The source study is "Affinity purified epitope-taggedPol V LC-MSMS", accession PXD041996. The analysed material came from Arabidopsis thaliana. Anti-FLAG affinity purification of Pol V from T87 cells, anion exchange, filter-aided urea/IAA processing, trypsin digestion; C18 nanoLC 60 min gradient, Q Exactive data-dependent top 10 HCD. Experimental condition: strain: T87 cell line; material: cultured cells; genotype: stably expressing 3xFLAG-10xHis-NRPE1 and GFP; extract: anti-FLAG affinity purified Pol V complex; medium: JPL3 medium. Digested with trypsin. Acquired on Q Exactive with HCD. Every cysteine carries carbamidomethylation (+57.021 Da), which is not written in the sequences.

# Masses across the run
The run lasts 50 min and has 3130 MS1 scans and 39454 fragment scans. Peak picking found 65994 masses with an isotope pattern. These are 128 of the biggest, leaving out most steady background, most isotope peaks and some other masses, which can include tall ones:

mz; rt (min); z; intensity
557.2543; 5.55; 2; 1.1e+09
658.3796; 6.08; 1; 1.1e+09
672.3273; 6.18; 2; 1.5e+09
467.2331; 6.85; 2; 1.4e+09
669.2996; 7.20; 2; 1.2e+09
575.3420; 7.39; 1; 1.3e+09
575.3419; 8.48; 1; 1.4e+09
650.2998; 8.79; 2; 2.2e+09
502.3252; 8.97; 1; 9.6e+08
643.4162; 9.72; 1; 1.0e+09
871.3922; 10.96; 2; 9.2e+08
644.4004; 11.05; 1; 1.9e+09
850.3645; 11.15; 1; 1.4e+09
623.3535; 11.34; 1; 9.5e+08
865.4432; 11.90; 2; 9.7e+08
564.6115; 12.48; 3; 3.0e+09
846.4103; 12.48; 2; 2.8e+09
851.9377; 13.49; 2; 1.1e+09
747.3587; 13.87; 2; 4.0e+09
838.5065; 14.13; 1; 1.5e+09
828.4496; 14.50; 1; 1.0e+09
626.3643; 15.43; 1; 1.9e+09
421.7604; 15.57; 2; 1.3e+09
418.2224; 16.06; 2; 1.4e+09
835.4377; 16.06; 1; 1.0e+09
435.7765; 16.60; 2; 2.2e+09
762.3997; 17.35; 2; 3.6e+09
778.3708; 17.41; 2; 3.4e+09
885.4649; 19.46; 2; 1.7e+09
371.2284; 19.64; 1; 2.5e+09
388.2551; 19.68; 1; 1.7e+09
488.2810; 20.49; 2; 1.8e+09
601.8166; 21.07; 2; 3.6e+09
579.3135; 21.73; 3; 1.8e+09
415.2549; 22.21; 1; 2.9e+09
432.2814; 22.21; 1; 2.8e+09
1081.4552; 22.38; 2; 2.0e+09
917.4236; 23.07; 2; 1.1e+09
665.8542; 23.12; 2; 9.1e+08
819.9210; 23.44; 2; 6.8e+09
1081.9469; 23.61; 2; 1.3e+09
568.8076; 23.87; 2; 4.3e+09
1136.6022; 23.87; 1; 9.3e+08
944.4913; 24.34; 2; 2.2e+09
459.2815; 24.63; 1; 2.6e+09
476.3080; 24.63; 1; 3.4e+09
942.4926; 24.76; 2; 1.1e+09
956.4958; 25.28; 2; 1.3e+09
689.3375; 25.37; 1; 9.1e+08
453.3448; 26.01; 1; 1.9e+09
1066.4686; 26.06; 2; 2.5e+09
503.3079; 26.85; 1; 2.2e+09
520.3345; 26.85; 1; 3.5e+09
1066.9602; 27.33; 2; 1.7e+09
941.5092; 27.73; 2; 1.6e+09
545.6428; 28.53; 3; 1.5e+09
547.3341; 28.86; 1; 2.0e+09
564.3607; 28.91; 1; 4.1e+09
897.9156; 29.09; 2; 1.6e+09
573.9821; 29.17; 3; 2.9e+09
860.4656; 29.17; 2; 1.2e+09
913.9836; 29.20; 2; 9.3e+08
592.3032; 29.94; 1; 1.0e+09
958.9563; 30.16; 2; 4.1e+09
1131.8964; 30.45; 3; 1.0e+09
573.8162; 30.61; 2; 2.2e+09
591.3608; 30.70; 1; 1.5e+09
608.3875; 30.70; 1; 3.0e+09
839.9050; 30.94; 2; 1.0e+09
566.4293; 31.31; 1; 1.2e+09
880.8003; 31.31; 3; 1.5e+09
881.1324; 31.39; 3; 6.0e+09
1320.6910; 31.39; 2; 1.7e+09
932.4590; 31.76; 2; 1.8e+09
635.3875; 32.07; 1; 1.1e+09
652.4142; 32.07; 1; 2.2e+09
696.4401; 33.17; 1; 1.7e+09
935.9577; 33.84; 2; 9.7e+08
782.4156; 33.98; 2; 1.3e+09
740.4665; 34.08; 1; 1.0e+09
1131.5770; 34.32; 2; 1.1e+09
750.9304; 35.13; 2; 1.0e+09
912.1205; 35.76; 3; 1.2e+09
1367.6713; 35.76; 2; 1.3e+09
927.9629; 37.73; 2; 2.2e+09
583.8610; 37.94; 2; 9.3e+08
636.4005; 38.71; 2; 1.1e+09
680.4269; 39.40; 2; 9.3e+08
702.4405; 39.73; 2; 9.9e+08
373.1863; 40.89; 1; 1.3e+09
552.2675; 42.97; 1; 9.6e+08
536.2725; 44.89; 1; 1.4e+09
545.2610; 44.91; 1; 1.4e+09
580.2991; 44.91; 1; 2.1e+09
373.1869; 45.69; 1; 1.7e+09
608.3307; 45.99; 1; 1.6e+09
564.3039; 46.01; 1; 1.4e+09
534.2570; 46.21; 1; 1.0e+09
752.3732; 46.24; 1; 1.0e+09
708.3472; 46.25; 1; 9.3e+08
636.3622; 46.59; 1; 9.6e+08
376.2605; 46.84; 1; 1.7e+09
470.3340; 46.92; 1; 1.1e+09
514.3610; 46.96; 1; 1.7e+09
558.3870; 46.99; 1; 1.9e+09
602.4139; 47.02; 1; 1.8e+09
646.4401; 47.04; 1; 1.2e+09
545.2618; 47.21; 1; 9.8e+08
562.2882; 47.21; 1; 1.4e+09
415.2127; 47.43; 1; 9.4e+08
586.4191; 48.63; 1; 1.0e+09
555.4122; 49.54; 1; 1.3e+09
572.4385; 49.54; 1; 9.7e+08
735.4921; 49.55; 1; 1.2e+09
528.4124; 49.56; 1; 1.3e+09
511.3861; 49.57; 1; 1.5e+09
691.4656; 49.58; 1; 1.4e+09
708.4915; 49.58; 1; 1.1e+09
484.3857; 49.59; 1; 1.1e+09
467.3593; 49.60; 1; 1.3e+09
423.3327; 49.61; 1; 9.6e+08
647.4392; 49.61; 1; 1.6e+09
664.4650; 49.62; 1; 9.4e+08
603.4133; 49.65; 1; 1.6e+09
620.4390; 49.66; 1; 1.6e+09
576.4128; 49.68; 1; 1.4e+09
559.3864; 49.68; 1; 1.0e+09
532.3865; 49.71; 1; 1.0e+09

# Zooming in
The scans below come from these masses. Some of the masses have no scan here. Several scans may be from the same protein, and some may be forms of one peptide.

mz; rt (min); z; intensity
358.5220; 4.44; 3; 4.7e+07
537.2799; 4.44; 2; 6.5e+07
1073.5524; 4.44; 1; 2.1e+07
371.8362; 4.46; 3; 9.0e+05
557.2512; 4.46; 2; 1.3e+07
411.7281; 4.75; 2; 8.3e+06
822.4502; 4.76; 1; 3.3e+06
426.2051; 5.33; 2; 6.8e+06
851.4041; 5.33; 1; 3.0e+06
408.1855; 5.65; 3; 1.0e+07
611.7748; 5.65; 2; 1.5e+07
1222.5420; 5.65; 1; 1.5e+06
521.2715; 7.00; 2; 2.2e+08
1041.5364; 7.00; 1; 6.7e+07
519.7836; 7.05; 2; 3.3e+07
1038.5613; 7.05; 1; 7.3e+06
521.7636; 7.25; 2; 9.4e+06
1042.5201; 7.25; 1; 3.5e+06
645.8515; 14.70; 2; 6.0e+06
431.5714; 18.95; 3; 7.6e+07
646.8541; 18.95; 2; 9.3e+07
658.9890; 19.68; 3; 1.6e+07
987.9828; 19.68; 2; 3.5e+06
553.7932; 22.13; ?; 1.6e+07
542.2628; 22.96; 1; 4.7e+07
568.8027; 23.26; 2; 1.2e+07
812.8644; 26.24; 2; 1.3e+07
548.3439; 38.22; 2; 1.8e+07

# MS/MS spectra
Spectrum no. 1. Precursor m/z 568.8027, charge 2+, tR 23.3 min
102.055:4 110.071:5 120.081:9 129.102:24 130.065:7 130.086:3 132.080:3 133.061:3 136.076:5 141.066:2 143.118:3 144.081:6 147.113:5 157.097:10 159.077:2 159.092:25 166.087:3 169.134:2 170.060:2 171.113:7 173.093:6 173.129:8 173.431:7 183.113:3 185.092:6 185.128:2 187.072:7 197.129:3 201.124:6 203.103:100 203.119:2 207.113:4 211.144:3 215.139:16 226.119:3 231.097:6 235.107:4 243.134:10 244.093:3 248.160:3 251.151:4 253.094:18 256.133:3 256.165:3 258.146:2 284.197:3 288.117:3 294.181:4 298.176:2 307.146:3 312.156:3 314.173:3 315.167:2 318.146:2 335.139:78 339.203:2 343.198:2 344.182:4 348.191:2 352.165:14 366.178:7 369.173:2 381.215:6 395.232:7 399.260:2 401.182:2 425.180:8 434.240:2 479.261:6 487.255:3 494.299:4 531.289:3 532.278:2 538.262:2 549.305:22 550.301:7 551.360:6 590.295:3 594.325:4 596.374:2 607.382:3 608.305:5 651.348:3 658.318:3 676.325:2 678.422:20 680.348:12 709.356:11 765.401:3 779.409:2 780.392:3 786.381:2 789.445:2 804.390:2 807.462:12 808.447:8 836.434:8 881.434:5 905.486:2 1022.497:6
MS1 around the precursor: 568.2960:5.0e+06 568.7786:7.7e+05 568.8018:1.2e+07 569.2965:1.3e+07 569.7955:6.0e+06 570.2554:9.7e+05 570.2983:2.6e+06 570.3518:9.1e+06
Match: GVVTEIIHDPG
Chance of being right: 90%
Fragment matches: 173.093 is y2 +PG, 288.117 is y3 +D, 425.180 is y4 +H, 538.262 is y5 +I, 651.348 is y6 +I, 780.392 is y7 +E, 881.434 is y8 +T, 157.097 is b2 +GV, 256.165 is b3 +V, 531.289 is b10(2+), 339.203 is b4-H2O, 129.102 is a2, 102.055 is immonium E, 110.071 is immonium H

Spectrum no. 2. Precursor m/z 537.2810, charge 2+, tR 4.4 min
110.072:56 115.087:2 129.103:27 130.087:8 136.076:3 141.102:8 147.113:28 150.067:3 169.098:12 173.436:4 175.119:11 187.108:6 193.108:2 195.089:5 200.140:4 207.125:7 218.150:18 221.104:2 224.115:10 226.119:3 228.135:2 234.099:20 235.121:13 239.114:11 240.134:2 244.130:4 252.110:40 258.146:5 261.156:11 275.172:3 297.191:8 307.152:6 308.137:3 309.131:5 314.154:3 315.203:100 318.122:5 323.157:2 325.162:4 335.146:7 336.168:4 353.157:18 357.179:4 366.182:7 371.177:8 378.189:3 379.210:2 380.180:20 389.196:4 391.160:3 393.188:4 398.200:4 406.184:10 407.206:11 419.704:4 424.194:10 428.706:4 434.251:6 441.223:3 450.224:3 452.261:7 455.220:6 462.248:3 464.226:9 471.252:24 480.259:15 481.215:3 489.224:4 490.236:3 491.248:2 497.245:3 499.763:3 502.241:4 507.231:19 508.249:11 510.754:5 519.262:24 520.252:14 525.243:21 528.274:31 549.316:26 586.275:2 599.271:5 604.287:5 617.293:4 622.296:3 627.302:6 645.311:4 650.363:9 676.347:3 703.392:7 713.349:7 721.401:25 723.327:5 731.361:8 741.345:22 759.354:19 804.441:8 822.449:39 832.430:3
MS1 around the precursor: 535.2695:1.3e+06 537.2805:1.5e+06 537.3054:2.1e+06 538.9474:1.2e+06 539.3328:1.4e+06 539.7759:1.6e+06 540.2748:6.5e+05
Match: GGHTATPHPAK
Chance of being right: 99%
Fragment matches: 147.113 is y1 +K, 218.150 is y2 +A, 315.203 is y3 +P, 452.261 is y4 +H, 549.316 is y5 +P, 650.363 is y6 +T, 721.401 is y7 +A, 822.449 is y8 +T, 480.259 is y9(2+) +H, 252.110 is b3 +GGH, 353.157 is b4 +T, 424.194 is b5 +A, 525.243 is b6 +T, 622.296 is b7 +P, 759.354 is b8 +H, 380.180 is b8(2+), 428.706 is b9(2+) +P, 464.226 is b10(2+) +A, 129.103 is y1-H2O, 130.087 is y1-NH3, 200.140 is y2-H2O, 297.191 is y3-H2O, 434.251 is y4-H2O, 703.392 is y7-H2O, 804.441 is y8-H2O, 471.252 is y9-H2O(2+), 499.763 is y10-H2O(2+), 234.099 is b3-H2O, 335.146 is b4-H2O, 406.184 is b5-H2O, 507.231 is b6-H2O, 604.287 is b7-H2O, 741.345 is b8-H2O, 371.177 is b8-H2O(2+), 419.704 is b9-H2O(2+), 455.220 is b10-H2O(2+), 224.115 is a3, 325.162 is a4, 497.245 is a6, 731.361 is a8, 528.274 is precursor-H2O(2+), 141.102 is PA-CO internal, 169.098 is PA internal, 195.089 is GH internal, 207.125 is PH-CO internal, 221.104 is HT-H2O internal, 235.121 is PH internal, 239.114 is HT internal, 336.168 is TPH internal, 407.206 is ATPH internal, 110.072 is immonium H

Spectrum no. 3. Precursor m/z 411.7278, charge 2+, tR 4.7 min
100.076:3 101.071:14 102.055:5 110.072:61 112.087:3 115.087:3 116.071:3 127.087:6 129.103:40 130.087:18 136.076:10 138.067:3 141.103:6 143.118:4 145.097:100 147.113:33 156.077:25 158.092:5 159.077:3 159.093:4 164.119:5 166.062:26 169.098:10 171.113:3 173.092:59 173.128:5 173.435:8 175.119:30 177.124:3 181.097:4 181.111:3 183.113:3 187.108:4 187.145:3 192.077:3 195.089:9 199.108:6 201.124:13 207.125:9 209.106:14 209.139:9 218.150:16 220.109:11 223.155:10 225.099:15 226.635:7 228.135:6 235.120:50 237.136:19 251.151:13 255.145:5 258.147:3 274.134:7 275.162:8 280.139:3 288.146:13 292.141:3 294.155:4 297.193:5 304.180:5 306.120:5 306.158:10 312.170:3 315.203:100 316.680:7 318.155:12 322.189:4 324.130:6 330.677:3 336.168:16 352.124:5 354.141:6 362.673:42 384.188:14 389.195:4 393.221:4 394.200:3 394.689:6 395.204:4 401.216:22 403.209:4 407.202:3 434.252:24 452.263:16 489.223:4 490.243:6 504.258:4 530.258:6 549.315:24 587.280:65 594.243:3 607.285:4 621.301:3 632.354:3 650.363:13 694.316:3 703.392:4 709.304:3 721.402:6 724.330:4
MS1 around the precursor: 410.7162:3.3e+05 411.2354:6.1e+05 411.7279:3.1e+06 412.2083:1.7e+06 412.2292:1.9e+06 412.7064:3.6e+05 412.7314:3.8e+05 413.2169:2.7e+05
Relative to scan 2, the neutral mass is about 251.11 Da lighter. The peaks in common include scan 2's y1, y2, y3, y4, y5, y6 and y7. Moved by the same mass: scan 2's b5 to 173.092 (b2 here).
Match: TATPHPAK
Chance of being right: 99%
Fragment matches: 147.113 is y1 +K, 218.150 is y2 +A, 315.203 is y3 +P, 452.263 is y4 +H, 226.635 is y4(2+), 549.315 is y5 +P, 275.162 is y5(2+), 650.363 is y6 +T, 721.402 is y7 +A, 173.092 is b2 +TA, 129.103 is y1-H2O, 130.087 is y1-NH3, 201.124 is y2-NH3, 297.193 is y3-H2O, 434.252 is y4-H2O, 632.354 is y6-H2O, 316.680 is y6-H2O(2+), 703.392 is y7-H2O, 490.243 is b5-H2O, 145.097 is a2, 306.158 is HPA internal, 318.155 is TPH-H2O internal, 336.168 is TPH internal, 403.209 is PHPA internal, 407.202 is ATPH internal, 110.072 is immonium H

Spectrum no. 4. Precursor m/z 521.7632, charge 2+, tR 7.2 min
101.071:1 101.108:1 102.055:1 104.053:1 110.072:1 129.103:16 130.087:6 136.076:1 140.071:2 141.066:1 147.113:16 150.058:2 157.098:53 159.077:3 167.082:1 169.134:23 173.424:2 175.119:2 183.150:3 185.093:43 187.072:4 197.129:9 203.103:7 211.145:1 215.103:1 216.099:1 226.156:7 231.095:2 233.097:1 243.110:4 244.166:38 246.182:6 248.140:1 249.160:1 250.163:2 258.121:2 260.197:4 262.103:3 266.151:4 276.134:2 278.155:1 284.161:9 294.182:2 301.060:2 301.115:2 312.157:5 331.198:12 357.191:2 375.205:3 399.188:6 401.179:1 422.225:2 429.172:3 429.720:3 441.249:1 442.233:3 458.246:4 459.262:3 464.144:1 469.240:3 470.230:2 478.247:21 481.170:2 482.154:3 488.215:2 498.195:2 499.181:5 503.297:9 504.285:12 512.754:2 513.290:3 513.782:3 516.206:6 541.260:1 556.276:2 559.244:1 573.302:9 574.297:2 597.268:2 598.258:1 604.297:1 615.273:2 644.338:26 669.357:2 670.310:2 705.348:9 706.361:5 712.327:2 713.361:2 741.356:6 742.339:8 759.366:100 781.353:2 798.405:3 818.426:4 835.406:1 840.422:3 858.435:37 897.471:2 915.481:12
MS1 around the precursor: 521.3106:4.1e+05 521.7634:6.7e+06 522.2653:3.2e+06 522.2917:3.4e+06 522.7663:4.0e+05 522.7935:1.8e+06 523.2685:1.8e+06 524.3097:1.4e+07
Match: SPVN[Deamidated]ANQSPK
Chance of being right: 99%
Fragment matches: 147.113 is y1 +K, 244.166 is y2 +P, 331.198 is y3 +S, 459.262 is y4 +Q, 573.302 is y5 +N, 644.338 is y6 +A, 759.366 is y7 +N[Deamidated], 858.435 is y8 +V, 429.720 is y8(2+), 478.247 is y9(2+) +P, 185.093 is b2 +SP, 284.161 is b3 +V, 399.188 is b4 +N[Deamidated], 470.230 is b5 +A, 712.327 is b7 +NQ, 129.103 is y1-H2O, 130.087 is y1-NH3, 226.156 is y2-H2O, 441.249 is y4-H2O, 442.233 is y4-NH3, 556.276 is y5-NH3, 741.356 is y7-H2O, 742.339 is y7-NH3, 840.422 is y8-H2O, 469.240 is y9-H2O(2+), 167.082 is b2-H2O, 266.151 is b3-H2O, 781.353 is b8-H2O, 157.098 is a2, 512.754 is precursor-H2O(2+), 159.077 is N[Deamidated]A-CO internal, 169.134 is PV-CO internal, 187.072 is N[Deamidated]A internal, 197.129 is PV internal, 215.103 is VN[Deamidated] internal, 216.099 is QS internal, 243.110 is NQ internal, 301.115 is N[Deamidated]AN internal, 312.157 is PVN[Deamidated] internal, 401.179 is ANQS internal, 429.172 is N[Deamidated]ANQ internal, 101.071 is immonium Q, 101.108 is immonium K

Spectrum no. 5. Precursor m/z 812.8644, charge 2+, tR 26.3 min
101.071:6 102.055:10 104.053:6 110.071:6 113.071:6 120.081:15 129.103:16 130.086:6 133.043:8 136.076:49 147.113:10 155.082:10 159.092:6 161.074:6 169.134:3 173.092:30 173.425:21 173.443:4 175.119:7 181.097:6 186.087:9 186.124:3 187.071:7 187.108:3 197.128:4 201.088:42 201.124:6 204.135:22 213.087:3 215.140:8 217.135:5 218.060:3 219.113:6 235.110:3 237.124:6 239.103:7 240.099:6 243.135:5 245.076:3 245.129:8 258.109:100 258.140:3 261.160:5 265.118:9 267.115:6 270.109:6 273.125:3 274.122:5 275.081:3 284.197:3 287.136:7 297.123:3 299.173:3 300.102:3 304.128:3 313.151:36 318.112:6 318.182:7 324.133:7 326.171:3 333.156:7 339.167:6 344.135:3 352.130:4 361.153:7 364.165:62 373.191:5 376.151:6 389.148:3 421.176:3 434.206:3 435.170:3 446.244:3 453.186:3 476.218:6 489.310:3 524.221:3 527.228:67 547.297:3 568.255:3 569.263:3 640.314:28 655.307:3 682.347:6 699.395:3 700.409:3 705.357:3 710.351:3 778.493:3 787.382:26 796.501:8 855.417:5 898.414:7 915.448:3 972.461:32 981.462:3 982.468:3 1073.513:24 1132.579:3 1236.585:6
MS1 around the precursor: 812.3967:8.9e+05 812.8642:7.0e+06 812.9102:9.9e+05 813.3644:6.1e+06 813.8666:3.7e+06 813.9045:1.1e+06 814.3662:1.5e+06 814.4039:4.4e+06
Match: AEGMYTGQFLYCGK
Chance of being right: 99%
Fragment matches: 147.113 is y1 +K, 204.135 is y2 +G, 364.165 is y3 +C, 527.228 is y4 +Y, 640.314 is y5 +L, 787.382 is y6 +F, 915.448 is y7 +Q, 972.461 is y8 +G, 1073.513 is y9 +T, 1236.585 is y10 +Y, 201.088 is b2 +AE, 258.109 is b3 +G, 389.148 is b4 +M, 129.103 is y1-H2O, 130.086 is y1-NH3, 186.124 is y2-H2O, 187.108 is y2-NH3, 898.414 is y7-NH3, 240.099 is b3-H2O, 173.092 is a2, 361.153 is a4, 186.087 is GQ internal, 187.071 is EG internal, 218.060 is CG internal, 237.124 is YT-CO internal, 261.160 is FL internal, 265.118 is YT internal, 287.136 is TGQ internal, 300.102 is EGM-H2O internal, 318.112 is EGM internal, 333.156 is GQF internal, 434.206 is TGQF internal, 446.244 is GQFL internal, 101.071 is immonium Q, 102.055 is immonium E, 104.053 is immonium M, 120.081 is immonium F, 133.043 is immonium C(cam), 136.076 is immonium Y

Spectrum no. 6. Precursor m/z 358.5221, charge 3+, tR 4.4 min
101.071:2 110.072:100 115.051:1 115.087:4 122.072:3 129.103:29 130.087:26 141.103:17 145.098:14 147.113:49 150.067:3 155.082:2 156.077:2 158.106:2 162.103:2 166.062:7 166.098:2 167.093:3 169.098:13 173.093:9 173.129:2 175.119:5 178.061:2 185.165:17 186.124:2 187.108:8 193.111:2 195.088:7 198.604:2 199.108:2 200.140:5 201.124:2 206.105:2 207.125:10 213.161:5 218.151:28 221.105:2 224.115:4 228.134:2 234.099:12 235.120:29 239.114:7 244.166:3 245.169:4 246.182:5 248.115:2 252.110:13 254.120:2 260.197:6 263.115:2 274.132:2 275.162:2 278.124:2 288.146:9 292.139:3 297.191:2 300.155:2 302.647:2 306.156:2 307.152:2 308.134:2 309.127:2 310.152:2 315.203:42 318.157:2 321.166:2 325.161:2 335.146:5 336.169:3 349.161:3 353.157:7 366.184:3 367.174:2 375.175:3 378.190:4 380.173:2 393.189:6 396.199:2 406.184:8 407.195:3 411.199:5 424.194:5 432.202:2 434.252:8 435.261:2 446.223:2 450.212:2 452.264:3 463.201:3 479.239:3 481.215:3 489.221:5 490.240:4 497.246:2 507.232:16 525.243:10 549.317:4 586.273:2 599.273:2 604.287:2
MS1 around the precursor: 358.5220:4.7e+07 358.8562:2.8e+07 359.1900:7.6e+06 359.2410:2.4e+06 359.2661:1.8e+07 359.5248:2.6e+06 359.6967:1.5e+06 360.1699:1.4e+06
The same neutral mass as scan 2, at another charge and at about the same time. The peaks in common include that scan's b4, b5, b6, y1, y2, y3, y4 and y5.
Match: GGHTATPHPAK
Chance of being right: 99%
Fragment matches: 147.113 is y1 +K, 218.151 is y2 +A, 315.203 is y3 +P, 158.106 is y3(2+), 452.264 is y4 +H, 549.317 is y5 +P, 275.162 is y5(2+), 115.051 is b2 +GG, 252.110 is b3 +H, 353.157 is b4 +T, 424.194 is b5 +A, 525.243 is b6 +T, 129.103 is y1-H2O, 130.087 is y1-NH3, 200.140 is y2-H2O, 201.124 is y2-NH3, 297.191 is y3-H2O, 434.252 is y4-H2O, 234.099 is b3-H2O, 335.146 is b4-H2O, 406.184 is b5-H2O, 507.232 is b6-H2O, 254.120 is b6-H2O(2+), 604.287 is b7-H2O, 302.647 is b7-H2O(2+), 224.115 is a3, 325.161 is a4, 396.199 is a5, 497.246 is a6, 141.103 is PA-CO internal, 145.098 is TA-CO internal, 155.082 is TA-H2O internal, 167.093 is GH-CO internal, 169.098 is PA internal, 173.093 is TA internal, 195.088 is GH internal, 199.108 is TP internal, 207.125 is PH-CO internal, 221.105 is HT-H2O internal, 235.120 is PH internal, 239.114 is HT internal, 292.139 is HTA-H2O internal, 306.156 is HPA internal, 310.152 is HTA internal, 318.157 is TPH-H2O internal, 336.169 is TPH internal, 367.174 is GHTA internal, 411.199 is HTAT internal, 110.072 is immonium H

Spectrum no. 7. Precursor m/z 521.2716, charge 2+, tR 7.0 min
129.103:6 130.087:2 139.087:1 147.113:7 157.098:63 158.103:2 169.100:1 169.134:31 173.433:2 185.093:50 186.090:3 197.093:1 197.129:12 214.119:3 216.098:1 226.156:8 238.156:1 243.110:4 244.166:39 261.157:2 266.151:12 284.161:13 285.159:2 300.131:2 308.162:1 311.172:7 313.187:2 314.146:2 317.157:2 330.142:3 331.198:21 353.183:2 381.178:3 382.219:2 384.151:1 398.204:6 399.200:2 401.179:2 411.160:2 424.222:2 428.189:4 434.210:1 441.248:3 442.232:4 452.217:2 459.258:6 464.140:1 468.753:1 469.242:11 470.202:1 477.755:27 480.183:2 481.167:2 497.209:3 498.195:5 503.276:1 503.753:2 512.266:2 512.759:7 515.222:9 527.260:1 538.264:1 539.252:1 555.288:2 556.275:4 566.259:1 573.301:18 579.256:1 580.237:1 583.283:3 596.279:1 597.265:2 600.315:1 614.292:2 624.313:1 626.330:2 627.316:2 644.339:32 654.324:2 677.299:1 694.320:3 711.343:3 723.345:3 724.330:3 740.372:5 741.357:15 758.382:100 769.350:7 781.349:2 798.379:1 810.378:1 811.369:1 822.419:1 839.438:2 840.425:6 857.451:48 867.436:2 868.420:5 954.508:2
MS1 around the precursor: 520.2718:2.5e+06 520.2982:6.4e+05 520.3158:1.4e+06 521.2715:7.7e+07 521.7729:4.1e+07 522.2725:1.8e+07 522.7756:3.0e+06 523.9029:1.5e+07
Relative to scan 4, the neutral mass is about 0.98 Da lighter. Shared peaks include that scan's b2, b3, y1, y2, y3, y4, y5 and y6. Moved by the same mass: that scan's b4 to 398.204, b5 to 469.242, b7 to 711.343, y7 to 758.382, y8 to 857.451.
Match: SPVNANQSPK
Chance of being right: 99%
Fragment matches: 147.113 is y1 +K, 244.166 is y2 +P, 331.198 is y3 +S, 459.258 is y4 +Q, 573.301 is y5 +N, 644.339 is y6 +A, 758.382 is y7 +N, 857.451 is y8 +V, 954.508 is y9 +P, 477.755 is y9(2+), 185.093 is b2 +SP, 284.161 is b3 +V, 398.204 is b4 +N, 469.242 is b5 +A, 583.283 is b6 +N, 711.343 is b7 +Q, 798.379 is b8 +S, 129.103 is y1-H2O, 130.087 is y1-NH3, 226.156 is y2-H2O, 313.187 is y3-H2O, 441.248 is y4-H2O, 442.232 is y4-NH3, 555.288 is y5-H2O, 556.275 is y5-NH3, 626.330 is y6-H2O, 627.316 is y6-NH3, 740.372 is y7-H2O, 741.357 is y7-NH3, 839.438 is y8-H2O, 840.425 is y8-NH3, 468.753 is y9-H2O(2+), 266.151 is b3-H2O, 381.178 is b4-NH3, 452.217 is b5-NH3, 566.259 is b6-NH3, 694.320 is b7-NH3, 781.349 is b8-NH3, 157.098 is a2, 512.266 is precursor-H2O(2+), 512.759 is precursor-NH3(2+), 169.134 is PV-CO internal, 186.090 is NA internal, 197.129 is PV internal, 214.119 is VN internal, 216.098 is QS internal, 243.110 is NQ internal, 285.159 is VNA internal, 300.131 is NAN internal, 311.172 is PVN internal, 314.146 is ANQ internal, 330.142 is NQS internal, 399.200 is VNAN internal, 401.179 is ANQS internal, 428.189 is NANQ internal, 624.313 is PVNANQ internal

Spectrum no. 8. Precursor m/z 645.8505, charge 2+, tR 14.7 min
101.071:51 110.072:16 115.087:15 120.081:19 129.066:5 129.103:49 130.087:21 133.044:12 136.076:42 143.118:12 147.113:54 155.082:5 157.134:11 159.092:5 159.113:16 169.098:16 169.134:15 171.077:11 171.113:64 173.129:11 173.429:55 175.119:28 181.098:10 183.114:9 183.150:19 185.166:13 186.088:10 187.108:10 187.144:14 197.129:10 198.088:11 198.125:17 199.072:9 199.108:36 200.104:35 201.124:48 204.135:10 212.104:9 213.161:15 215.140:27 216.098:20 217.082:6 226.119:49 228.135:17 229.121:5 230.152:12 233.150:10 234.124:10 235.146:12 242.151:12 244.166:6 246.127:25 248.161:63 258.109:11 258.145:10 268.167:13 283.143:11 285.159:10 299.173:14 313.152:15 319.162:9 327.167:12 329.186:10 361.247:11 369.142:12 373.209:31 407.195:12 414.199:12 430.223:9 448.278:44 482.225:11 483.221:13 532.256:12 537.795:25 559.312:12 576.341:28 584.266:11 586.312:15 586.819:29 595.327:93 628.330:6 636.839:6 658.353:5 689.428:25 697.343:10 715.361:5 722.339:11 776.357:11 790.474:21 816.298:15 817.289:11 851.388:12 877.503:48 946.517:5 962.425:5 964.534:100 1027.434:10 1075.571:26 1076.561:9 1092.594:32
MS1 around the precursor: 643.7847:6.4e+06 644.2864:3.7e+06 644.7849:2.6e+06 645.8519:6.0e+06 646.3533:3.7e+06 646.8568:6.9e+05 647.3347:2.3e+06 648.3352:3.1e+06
Match: TPQSSTLQSITK
Chance of being right: 99%
Fragment matches: 147.113 is y1 +K, 248.161 is y2 +T, 361.247 is y3 +I, 448.278 is y4 +S, 576.341 is y5 +Q, 689.428 is y6 +L, 790.474 is y7 +T, 877.503 is y8 +S, 964.534 is y9 +S, 1092.594 is y10 +Q, 595.327 is y11(2+) +P, 199.108 is b2 +TP, 327.167 is b3 +Q, 414.199 is b4 +S, 715.361 is b7 +STL, 129.103 is y1-H2O, 130.087 is y1-NH3, 230.152 is y2-H2O, 559.312 is y5-NH3, 946.517 is y9-H2O, 1075.571 is y10-NH3, 537.795 is y10-H2O(2+), 586.819 is y11-NH3(2+), 181.098 is b2-H2O, 483.221 is b5-H2O, 584.266 is b6-H2O, 171.113 is a2, 299.173 is a3, 636.839 is precursor-H2O(2+), 173.129 is SI-CO internal, 183.114 is SI-H2O internal, 187.144 is TL-CO internal, 197.129 is TL-H2O internal, 198.088 is QS-H2O internal, 198.125 is PQ-CO internal, 201.124 is SI internal, 215.140 is TL internal, 216.098 is QS internal, 226.119 is PQ internal, 242.151 is LQ internal, 313.152 is PQS internal, 101.071 is immonium Q

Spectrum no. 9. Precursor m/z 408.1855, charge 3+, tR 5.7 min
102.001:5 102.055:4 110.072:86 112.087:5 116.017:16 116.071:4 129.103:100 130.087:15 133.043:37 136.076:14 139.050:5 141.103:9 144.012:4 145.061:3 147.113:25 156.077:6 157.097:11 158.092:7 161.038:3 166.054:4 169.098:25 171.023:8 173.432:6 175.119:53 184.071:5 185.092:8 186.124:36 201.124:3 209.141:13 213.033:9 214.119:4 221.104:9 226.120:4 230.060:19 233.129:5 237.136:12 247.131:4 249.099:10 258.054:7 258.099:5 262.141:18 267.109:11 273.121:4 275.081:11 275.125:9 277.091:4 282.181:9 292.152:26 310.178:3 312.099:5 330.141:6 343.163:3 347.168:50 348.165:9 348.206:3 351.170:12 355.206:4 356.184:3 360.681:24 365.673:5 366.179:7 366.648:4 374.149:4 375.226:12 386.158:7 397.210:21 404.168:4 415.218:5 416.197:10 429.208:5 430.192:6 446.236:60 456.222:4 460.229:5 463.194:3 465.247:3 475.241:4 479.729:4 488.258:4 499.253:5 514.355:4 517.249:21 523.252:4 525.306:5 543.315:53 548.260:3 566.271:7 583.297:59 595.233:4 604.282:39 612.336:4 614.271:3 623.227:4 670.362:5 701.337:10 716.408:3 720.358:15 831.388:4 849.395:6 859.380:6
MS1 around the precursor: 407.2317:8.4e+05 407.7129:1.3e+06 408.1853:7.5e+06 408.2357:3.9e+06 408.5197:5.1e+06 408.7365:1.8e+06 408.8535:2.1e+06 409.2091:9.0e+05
Match: CNVEHHVGDR
Chance of being right: 99%
Fragment matches: 175.119 is y1 +R, 347.168 is y3 +GD, 446.236 is y4 +V, 583.297 is y5 +H, 292.152 is y5(2+), 720.358 is y6 +H, 360.681 is y6(2+), 849.395 is y7 +E, 275.081 is b2 +CN, 374.149 is b3 +V, 158.092 is y1-NH3, 273.121 is y2-NH3, 330.141 is y3-NH3, 429.208 is y4-NH3, 566.271 is y5-NH3, 831.388 is y7-H2O, 416.197 is y7-H2O(2+), 258.054 is b2-NH3, 623.227 is b5-NH3, 133.043 is a1, 343.163 is NVE internal, 348.165 is VEH-H2O internal, 366.179 is VEH internal, 386.158 is EHH-H2O internal, 404.168 is EHH internal, 102.055 is immonium E, 110.072 is immonium H, 112.087 is immonium R-NH3

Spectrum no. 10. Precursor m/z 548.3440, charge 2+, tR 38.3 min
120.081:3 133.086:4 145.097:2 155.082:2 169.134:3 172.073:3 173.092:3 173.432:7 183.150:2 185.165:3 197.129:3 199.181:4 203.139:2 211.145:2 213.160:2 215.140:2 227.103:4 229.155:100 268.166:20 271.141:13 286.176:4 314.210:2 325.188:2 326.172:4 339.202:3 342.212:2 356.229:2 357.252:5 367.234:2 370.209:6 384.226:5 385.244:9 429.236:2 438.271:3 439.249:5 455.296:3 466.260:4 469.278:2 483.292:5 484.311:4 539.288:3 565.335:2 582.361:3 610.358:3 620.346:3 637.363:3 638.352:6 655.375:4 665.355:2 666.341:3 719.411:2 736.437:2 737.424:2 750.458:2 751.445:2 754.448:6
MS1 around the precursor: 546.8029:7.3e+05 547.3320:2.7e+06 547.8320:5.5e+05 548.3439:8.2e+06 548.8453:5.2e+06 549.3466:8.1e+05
Match: ATLVVGNVLPL
Chance of being right: 99%
Fragment matches: 229.155 is y2 +PL, 173.092 is b2 +AT, 286.176 is b3 +L, 385.244 is b4 +V, 484.311 is b5 +V, 655.375 is b7 +GN, 754.448 is b8 +V, 211.145 is y2-H2O, 155.082 is b2-H2O, 268.166 is b3-H2O, 367.234 is b4-H2O, 637.363 is b7-H2O, 638.352 is b7-NH3, 736.437 is b8-H2O, 737.424 is b8-NH3, 145.097 is a2, 357.252 is a4, 172.073 is GN internal, 185.165 is LV-CO internal, 197.129 is TL-H2O internal, 213.160 is LV internal, 215.140 is TL internal, 271.141 is VGN internal, 314.210 is TLV internal, 370.209 is VVGN internal, 384.226 is GNVL internal

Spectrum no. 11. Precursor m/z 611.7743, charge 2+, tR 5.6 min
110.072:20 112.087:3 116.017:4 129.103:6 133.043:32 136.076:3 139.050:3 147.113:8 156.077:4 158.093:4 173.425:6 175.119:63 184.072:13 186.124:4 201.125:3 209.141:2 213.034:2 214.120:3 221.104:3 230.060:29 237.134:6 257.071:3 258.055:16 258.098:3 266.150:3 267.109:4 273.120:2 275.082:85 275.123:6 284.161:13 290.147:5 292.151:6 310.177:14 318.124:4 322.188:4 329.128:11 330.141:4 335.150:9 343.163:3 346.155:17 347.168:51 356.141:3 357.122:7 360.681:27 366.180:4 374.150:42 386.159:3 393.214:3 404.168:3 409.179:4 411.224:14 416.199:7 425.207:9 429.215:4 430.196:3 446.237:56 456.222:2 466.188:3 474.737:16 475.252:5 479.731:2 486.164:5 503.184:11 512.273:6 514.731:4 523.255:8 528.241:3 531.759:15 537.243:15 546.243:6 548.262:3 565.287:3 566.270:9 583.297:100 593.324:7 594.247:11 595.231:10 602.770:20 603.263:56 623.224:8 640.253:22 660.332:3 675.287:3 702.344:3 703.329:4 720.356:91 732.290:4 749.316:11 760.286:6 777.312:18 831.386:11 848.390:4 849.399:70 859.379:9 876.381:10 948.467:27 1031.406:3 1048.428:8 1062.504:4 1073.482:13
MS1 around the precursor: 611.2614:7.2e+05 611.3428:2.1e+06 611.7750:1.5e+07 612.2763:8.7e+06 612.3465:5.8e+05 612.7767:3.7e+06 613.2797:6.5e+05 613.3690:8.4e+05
The same neutral mass as scan 9, in a different charge state and at about the same time. The peaks in common include that scan's y1, y3, y4, y5, y5(2+), y6, y6(2+) and y7.
Match: CNVEHHVGDR
Chance of being right: 99%
Fragment matches: 175.119 is y1 +R, 290.147 is y2 +D, 347.168 is y3 +G, 446.237 is y4 +V, 583.297 is y5 +H, 292.151 is y5(2+), 720.356 is y6 +H, 360.681 is y6(2+), 849.399 is y7 +E, 425.207 is y7(2+), 948.467 is y8 +V, 474.737 is y8(2+), 1062.504 is y9 +N, 531.759 is y9(2+), 275.082 is b2 +CN, 374.150 is b3 +V, 640.253 is b5 +EH, 777.312 is b6 +H, 876.381 is b7 +V, 1048.428 is b9 +GD, 158.093 is y1-NH3, 273.120 is y2-NH3, 330.141 is y3-NH3, 565.287 is y5-H2O, 566.270 is y5-NH3, 702.344 is y6-H2O, 703.329 is y6-NH3, 831.386 is y7-H2O, 416.199 is y7-H2O(2+), 257.071 is b2-H2O, 258.055 is b2-NH3, 356.141 is b3-H2O, 357.122 is b3-NH3, 486.164 is b4-NH3, 623.224 is b5-NH3, 760.286 is b6-NH3, 1031.406 is b9-NH3, 133.043 is a1, 346.155 is a3, 749.316 is a6, 848.390 is a7, 602.770 is precursor-H2O(2+), 603.263 is precursor-NH3(2+), 186.124 is NV-CO internal, 209.141 is HV-CO internal, 214.120 is NV internal, 237.134 is HV internal, 267.109 is EH internal, 275.123 is HH internal, 343.163 is NVE internal, 366.180 is VEH internal, 386.159 is EHH-H2O internal, 404.168 is EHH internal, 110.072 is immonium H, 112.087 is immonium R-NH3

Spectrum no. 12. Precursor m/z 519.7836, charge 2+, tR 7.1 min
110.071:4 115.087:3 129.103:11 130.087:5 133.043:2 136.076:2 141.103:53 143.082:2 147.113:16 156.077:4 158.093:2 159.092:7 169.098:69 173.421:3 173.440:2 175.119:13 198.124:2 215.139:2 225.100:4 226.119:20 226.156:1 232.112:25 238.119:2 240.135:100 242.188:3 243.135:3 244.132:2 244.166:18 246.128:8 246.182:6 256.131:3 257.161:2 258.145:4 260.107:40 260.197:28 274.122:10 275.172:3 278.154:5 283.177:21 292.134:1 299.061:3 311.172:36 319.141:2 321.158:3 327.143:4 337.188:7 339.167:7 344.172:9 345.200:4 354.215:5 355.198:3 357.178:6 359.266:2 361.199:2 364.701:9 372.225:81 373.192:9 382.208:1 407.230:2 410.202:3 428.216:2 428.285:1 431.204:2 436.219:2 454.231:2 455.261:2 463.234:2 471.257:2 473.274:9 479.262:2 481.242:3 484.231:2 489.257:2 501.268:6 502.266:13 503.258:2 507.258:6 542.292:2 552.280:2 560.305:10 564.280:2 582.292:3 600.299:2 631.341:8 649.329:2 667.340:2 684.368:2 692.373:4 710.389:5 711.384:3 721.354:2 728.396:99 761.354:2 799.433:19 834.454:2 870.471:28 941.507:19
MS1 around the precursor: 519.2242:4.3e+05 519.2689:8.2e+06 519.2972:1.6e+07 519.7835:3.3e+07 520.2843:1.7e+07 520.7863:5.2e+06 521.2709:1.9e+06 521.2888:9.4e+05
Match: PAAAPASTPQK
Chance of being right: 99%
Fragment matches: 147.113 is y1 +K, 275.172 is y2 +Q, 372.225 is y3 +P, 473.274 is y4 +T, 560.305 is y5 +S, 631.341 is y6 +A, 728.396 is y7 +P, 364.701 is y7(2+), 799.433 is y8 +A, 870.471 is y9 +A, 941.507 is y10 +A, 471.257 is y10(2+), 169.098 is b2 +PA, 240.135 is b3 +A, 311.172 is b4 +A, 479.262 is b6 +PA, 667.340 is b8 +ST, 129.103 is y1-H2O, 130.087 is y1-NH3, 257.161 is y2-H2O, 258.145 is y2-NH3, 354.215 is y3-H2O, 355.198 is y3-NH3, 455.261 is y4-H2O, 542.292 is y5-H2O, 710.389 is y7-H2O, 649.329 is b8-H2O, 141.103 is a2, 283.177 is a4, 115.087 is AA-CO internal, 143.082 is AA internal, 198.124 is PQ-CO internal, 226.119 is PQ internal, 238.119 is PAS-H2O internal, 256.131 is PAS internal, 357.178 is PAST internal, 454.231 is PASTP internal, 582.292 is PASTPQ internal

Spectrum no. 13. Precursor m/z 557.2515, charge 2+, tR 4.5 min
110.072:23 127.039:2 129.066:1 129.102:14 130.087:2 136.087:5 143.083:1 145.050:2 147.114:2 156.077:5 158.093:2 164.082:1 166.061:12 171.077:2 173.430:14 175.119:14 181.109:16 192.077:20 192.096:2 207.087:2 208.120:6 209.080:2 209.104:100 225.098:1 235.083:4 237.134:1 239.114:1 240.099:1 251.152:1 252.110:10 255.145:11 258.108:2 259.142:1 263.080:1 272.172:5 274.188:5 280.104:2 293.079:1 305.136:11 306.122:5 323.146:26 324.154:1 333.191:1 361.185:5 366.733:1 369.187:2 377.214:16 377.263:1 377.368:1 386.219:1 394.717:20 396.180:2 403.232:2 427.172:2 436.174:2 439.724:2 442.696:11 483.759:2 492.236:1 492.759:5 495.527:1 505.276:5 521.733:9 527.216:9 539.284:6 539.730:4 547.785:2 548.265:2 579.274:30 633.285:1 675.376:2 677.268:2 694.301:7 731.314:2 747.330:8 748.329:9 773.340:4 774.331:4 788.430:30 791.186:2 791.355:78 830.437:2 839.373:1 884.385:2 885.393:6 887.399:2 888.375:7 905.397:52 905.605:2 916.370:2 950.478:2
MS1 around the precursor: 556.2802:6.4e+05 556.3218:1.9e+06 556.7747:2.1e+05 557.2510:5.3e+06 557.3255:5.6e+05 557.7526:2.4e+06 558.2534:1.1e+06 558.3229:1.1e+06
Match: AHNPDSDTTR
Chance of being right: 99%
Fragment matches: 175.119 is y1 +R, 377.214 is y3 +TT, 579.274 is y5 +SD, 694.301 is y6 +D, 791.355 is y7 +P, 396.180 is y7(2+), 905.397 is y8 +N, 521.733 is y9(2+) +H, 209.104 is b2 +AH, 323.146 is b3 +N, 158.093 is y1-NH3, 259.142 is y2-NH3, 677.268 is y6-NH3, 773.340 is y7-H2O, 774.331 is y7-NH3, 888.375 is y8-NH3, 305.136 is b3-H2O, 306.122 is b3-NH3, 181.109 is a2, 252.110 is HN internal, 110.072 is immonium H

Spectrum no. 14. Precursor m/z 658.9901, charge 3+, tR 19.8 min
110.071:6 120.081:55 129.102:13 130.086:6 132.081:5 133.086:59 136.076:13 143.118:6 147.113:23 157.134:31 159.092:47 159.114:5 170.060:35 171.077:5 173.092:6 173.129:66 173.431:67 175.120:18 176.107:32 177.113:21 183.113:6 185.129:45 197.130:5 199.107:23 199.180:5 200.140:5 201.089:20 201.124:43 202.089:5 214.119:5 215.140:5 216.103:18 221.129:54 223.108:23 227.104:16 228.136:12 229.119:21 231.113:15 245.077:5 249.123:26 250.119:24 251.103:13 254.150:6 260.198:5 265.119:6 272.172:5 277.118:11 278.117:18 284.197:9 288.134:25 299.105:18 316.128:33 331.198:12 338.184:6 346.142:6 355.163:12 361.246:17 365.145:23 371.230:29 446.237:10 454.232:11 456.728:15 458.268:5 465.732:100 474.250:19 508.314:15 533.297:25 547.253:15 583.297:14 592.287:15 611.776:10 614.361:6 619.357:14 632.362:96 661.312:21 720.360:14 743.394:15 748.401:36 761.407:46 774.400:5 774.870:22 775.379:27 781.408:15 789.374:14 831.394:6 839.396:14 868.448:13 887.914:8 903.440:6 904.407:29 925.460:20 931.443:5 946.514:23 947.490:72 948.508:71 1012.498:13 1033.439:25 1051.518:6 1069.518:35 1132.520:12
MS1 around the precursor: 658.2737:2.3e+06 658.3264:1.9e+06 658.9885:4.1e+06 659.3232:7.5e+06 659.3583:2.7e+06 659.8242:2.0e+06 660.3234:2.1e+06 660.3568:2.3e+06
Relative to scan 9, the neutral mass is about 752.41 Da heavier. Recurring here: that scan's y1, y4, y5 and y6.
Match: SIPEGAVVCNVEHHVGDR
Chance of being right: 99%
Fragment matches: 175.120 is y1 +R, 446.237 is y4 +VGD, 583.297 is y5 +H, 720.360 is y6 +H, 611.776 is y10(2+), 661.312 is y11(2+) +V, 774.870 is y14(2+) +GAV, 839.396 is y15(2+) +E, 887.914 is y16(2+) +P, 592.287 is y16(3+), 201.124 is b2 +SI, 831.394 is y7-H2O, 931.443 is y8-NH3, 465.732 is y8-H2O(2+), 183.113 is b2-H2O, 173.129 is a2, 110.071 is immonium H

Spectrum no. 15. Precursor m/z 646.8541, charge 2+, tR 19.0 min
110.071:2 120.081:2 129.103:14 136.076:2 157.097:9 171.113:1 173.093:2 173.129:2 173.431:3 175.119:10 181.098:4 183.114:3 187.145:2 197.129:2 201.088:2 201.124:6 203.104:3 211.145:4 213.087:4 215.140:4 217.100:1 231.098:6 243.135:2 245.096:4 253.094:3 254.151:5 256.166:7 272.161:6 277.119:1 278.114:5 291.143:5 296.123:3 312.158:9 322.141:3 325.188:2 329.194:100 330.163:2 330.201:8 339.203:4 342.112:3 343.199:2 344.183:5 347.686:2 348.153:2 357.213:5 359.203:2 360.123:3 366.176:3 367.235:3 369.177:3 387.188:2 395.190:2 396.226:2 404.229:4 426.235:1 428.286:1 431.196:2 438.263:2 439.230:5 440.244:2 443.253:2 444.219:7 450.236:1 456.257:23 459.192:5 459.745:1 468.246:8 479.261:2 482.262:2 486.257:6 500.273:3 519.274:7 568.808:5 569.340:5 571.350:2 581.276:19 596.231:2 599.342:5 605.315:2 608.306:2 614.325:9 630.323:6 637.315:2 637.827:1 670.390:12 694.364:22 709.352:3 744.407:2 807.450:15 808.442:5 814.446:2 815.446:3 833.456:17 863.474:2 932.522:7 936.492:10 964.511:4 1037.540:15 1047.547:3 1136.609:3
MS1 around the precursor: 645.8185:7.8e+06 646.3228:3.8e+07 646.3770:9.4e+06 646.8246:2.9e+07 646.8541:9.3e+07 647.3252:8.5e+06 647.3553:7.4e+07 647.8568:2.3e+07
Relative to scan 1, this peptide measures about 156.10 Da heavier. Recurring here: that scan's b2 and b3. Moved by the same mass: scan 1's y2 to 329.194 (y3 here), y3 to 444.219 (y4 here), y4 to 581.276 (y5 here), y5 to 694.364 (y6 here), y6 to 807.450 (y7 here).
Match: GVVTEIIHDPGR
Chance of being right: 99%
Fragment matches: 175.119 is y1 +R, 329.194 is y3 +PG, 444.219 is y4 +D, 581.276 is y5 +H, 694.364 is y6 +I, 347.686 is y6(2+), 807.450 is y7 +I, 404.229 is y7(2+), 936.492 is y8 +E, 1037.540 is y9 +T, 519.274 is y9(2+), 1136.609 is y10 +V, 568.808 is y10(2+), 157.097 is b2 +GV, 256.166 is b3 +V, 357.213 is b4 +T, 486.257 is b5 +E, 599.342 is b6 +I, 964.511 is b9 +IHD, 459.745 is y8-H2O(2+), 339.203 is b4-H2O, 468.246 is b5-H2O, 129.103 is a2, 571.350 is a6, 173.129 is VT-CO internal, 183.114 is VT-H2O internal, 201.124 is VT internal, 203.104 is TE-CO internal, 213.087 is DP internal, 215.140 is EI-CO internal, 231.098 is TE internal, 243.135 is EI internal, 253.094 is HD internal, 344.183 is TEI internal, 366.176 is IHD internal, 443.253 is VTEI internal, 479.261 is IIHD internal, 110.071 is immonium H

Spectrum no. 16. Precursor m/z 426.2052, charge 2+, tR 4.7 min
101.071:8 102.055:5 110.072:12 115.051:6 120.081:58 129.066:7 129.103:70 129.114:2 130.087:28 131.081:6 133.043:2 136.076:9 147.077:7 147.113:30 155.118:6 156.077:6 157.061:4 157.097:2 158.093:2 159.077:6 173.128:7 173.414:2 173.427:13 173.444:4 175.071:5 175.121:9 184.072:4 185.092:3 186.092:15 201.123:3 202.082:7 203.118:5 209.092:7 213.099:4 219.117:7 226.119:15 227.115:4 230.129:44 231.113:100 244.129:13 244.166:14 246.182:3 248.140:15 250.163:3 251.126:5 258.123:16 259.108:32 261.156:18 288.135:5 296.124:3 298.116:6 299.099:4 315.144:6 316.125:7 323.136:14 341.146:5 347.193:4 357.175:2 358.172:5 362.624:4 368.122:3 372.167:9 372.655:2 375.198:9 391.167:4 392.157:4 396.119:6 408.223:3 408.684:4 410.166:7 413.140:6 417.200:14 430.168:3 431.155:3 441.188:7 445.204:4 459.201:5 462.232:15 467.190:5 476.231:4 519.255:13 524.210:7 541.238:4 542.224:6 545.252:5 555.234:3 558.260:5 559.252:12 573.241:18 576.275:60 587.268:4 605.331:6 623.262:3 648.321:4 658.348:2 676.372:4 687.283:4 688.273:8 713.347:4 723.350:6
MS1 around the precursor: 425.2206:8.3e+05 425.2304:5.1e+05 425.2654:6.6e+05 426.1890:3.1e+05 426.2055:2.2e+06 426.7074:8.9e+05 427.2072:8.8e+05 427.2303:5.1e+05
Match: QFGGSNNK
Chance of being right: 99%
Fragment matches: 147.113 is y1 +K, 261.156 is y2 +N, 375.198 is y3 +N, 462.232 is y4 +S, 519.255 is y5 +G, 576.275 is y6 +G, 723.350 is y7 +F, 129.103 is y1-H2O, 130.087 is y1-NH3, 244.129 is y2-NH3, 358.172 is y3-NH3, 445.204 is y4-NH3, 251.126 is y5-H2O(2+), 558.260 is y6-H2O, 559.252 is y6-NH3, 258.123 is b2-H2O, 259.108 is b2-NH3, 315.144 is b3-H2O, 372.167 is b4-H2O, 459.201 is b5-H2O, 573.241 is b6-H2O, 687.283 is b7-H2O, 688.273 is b7-NH3, 101.071 is a1, 248.140 is a2, 417.200 is precursor-H2O(2+), 115.051 is GG internal, 184.072 is SN-H2O internal, 202.082 is SN internal, 298.116 is SNN-H2O internal, 316.125 is SNN internal, 120.081 is immonium F

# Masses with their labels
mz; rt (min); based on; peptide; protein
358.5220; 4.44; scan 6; GGHTATPHPAK; HDT2
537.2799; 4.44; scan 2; GGHTATPHPAK; HDT2
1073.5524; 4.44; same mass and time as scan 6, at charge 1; GGHTATPHPAK; HDT2
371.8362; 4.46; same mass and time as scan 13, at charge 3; AHNPDSDTTR; RPL8A
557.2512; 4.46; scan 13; AHNPDSDTTR; RPL8A
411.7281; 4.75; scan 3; TATPHPAK; HDT2
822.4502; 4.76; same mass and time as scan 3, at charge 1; TATPHPAK; HDT2
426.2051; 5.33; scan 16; QFGGSNNK; HDT2
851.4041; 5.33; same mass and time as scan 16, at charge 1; QFGGSNNK; HDT2
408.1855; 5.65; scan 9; CNVEHHVGDR; RPL8A (or a close relative)
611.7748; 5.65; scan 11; CNVEHHVGDR; RPL8A (or a close relative)
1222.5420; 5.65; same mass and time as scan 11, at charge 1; CNVEHHVGDR; RPL8A (or a close relative)
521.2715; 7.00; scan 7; SPVNANQSPK; HDT2
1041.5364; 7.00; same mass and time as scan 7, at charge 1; SPVNANQSPK; HDT2
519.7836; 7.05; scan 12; PAAAPASTPQK; HDT2
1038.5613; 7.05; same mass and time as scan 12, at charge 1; PAAAPASTPQK; HDT2
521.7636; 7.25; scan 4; SPVN[Deamidated]ANQSPK; HDT2
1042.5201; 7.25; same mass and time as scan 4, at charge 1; SPVN[Deamidated]ANQSPK; HDT2
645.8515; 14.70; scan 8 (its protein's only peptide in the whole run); TPQSSTLQSITK; WRKY1 (rests on one peptide)
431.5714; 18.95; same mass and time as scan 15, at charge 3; GVVTEIIHDPGR; RPL8A (or a close relative)
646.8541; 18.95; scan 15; GVVTEIIHDPGR; RPL8A (or a close relative)
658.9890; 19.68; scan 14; SIPEGAVVCNVEHHVGDR; RPL8A
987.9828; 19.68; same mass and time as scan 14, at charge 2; SIPEGAVVCNVEHHVGDR; RPL8A
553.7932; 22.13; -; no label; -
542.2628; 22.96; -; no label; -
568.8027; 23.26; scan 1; GVVTEIIHDPG; RPL8A (or a close relative)
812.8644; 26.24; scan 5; AEGMYTGQFLYCGK; RPL8A (or a close relative)
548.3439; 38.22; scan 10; ATLVVGNVLPL; RPL8A (or a close relative)

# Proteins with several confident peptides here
- Scans 1, 5, 9, 10, 11, 13, 14 and 15: 7 peptides of Large ribosomal subunit protein uL2z (RPL8A, P46286). These scans cover residues 43-54, 79-92, 94-104, 106-123 and 138-147 of its 258 residues. 5 of the peptides could also come from a close relative.
- Scans 2, 3, 4, 6, 7, 12 and 16: 5 peptides of Histone deacetylase HDT2 (HDT2, Q56WH4). These scans cover residues 227-237, 244-254, 259-268 and 288-295 of its 306 residues.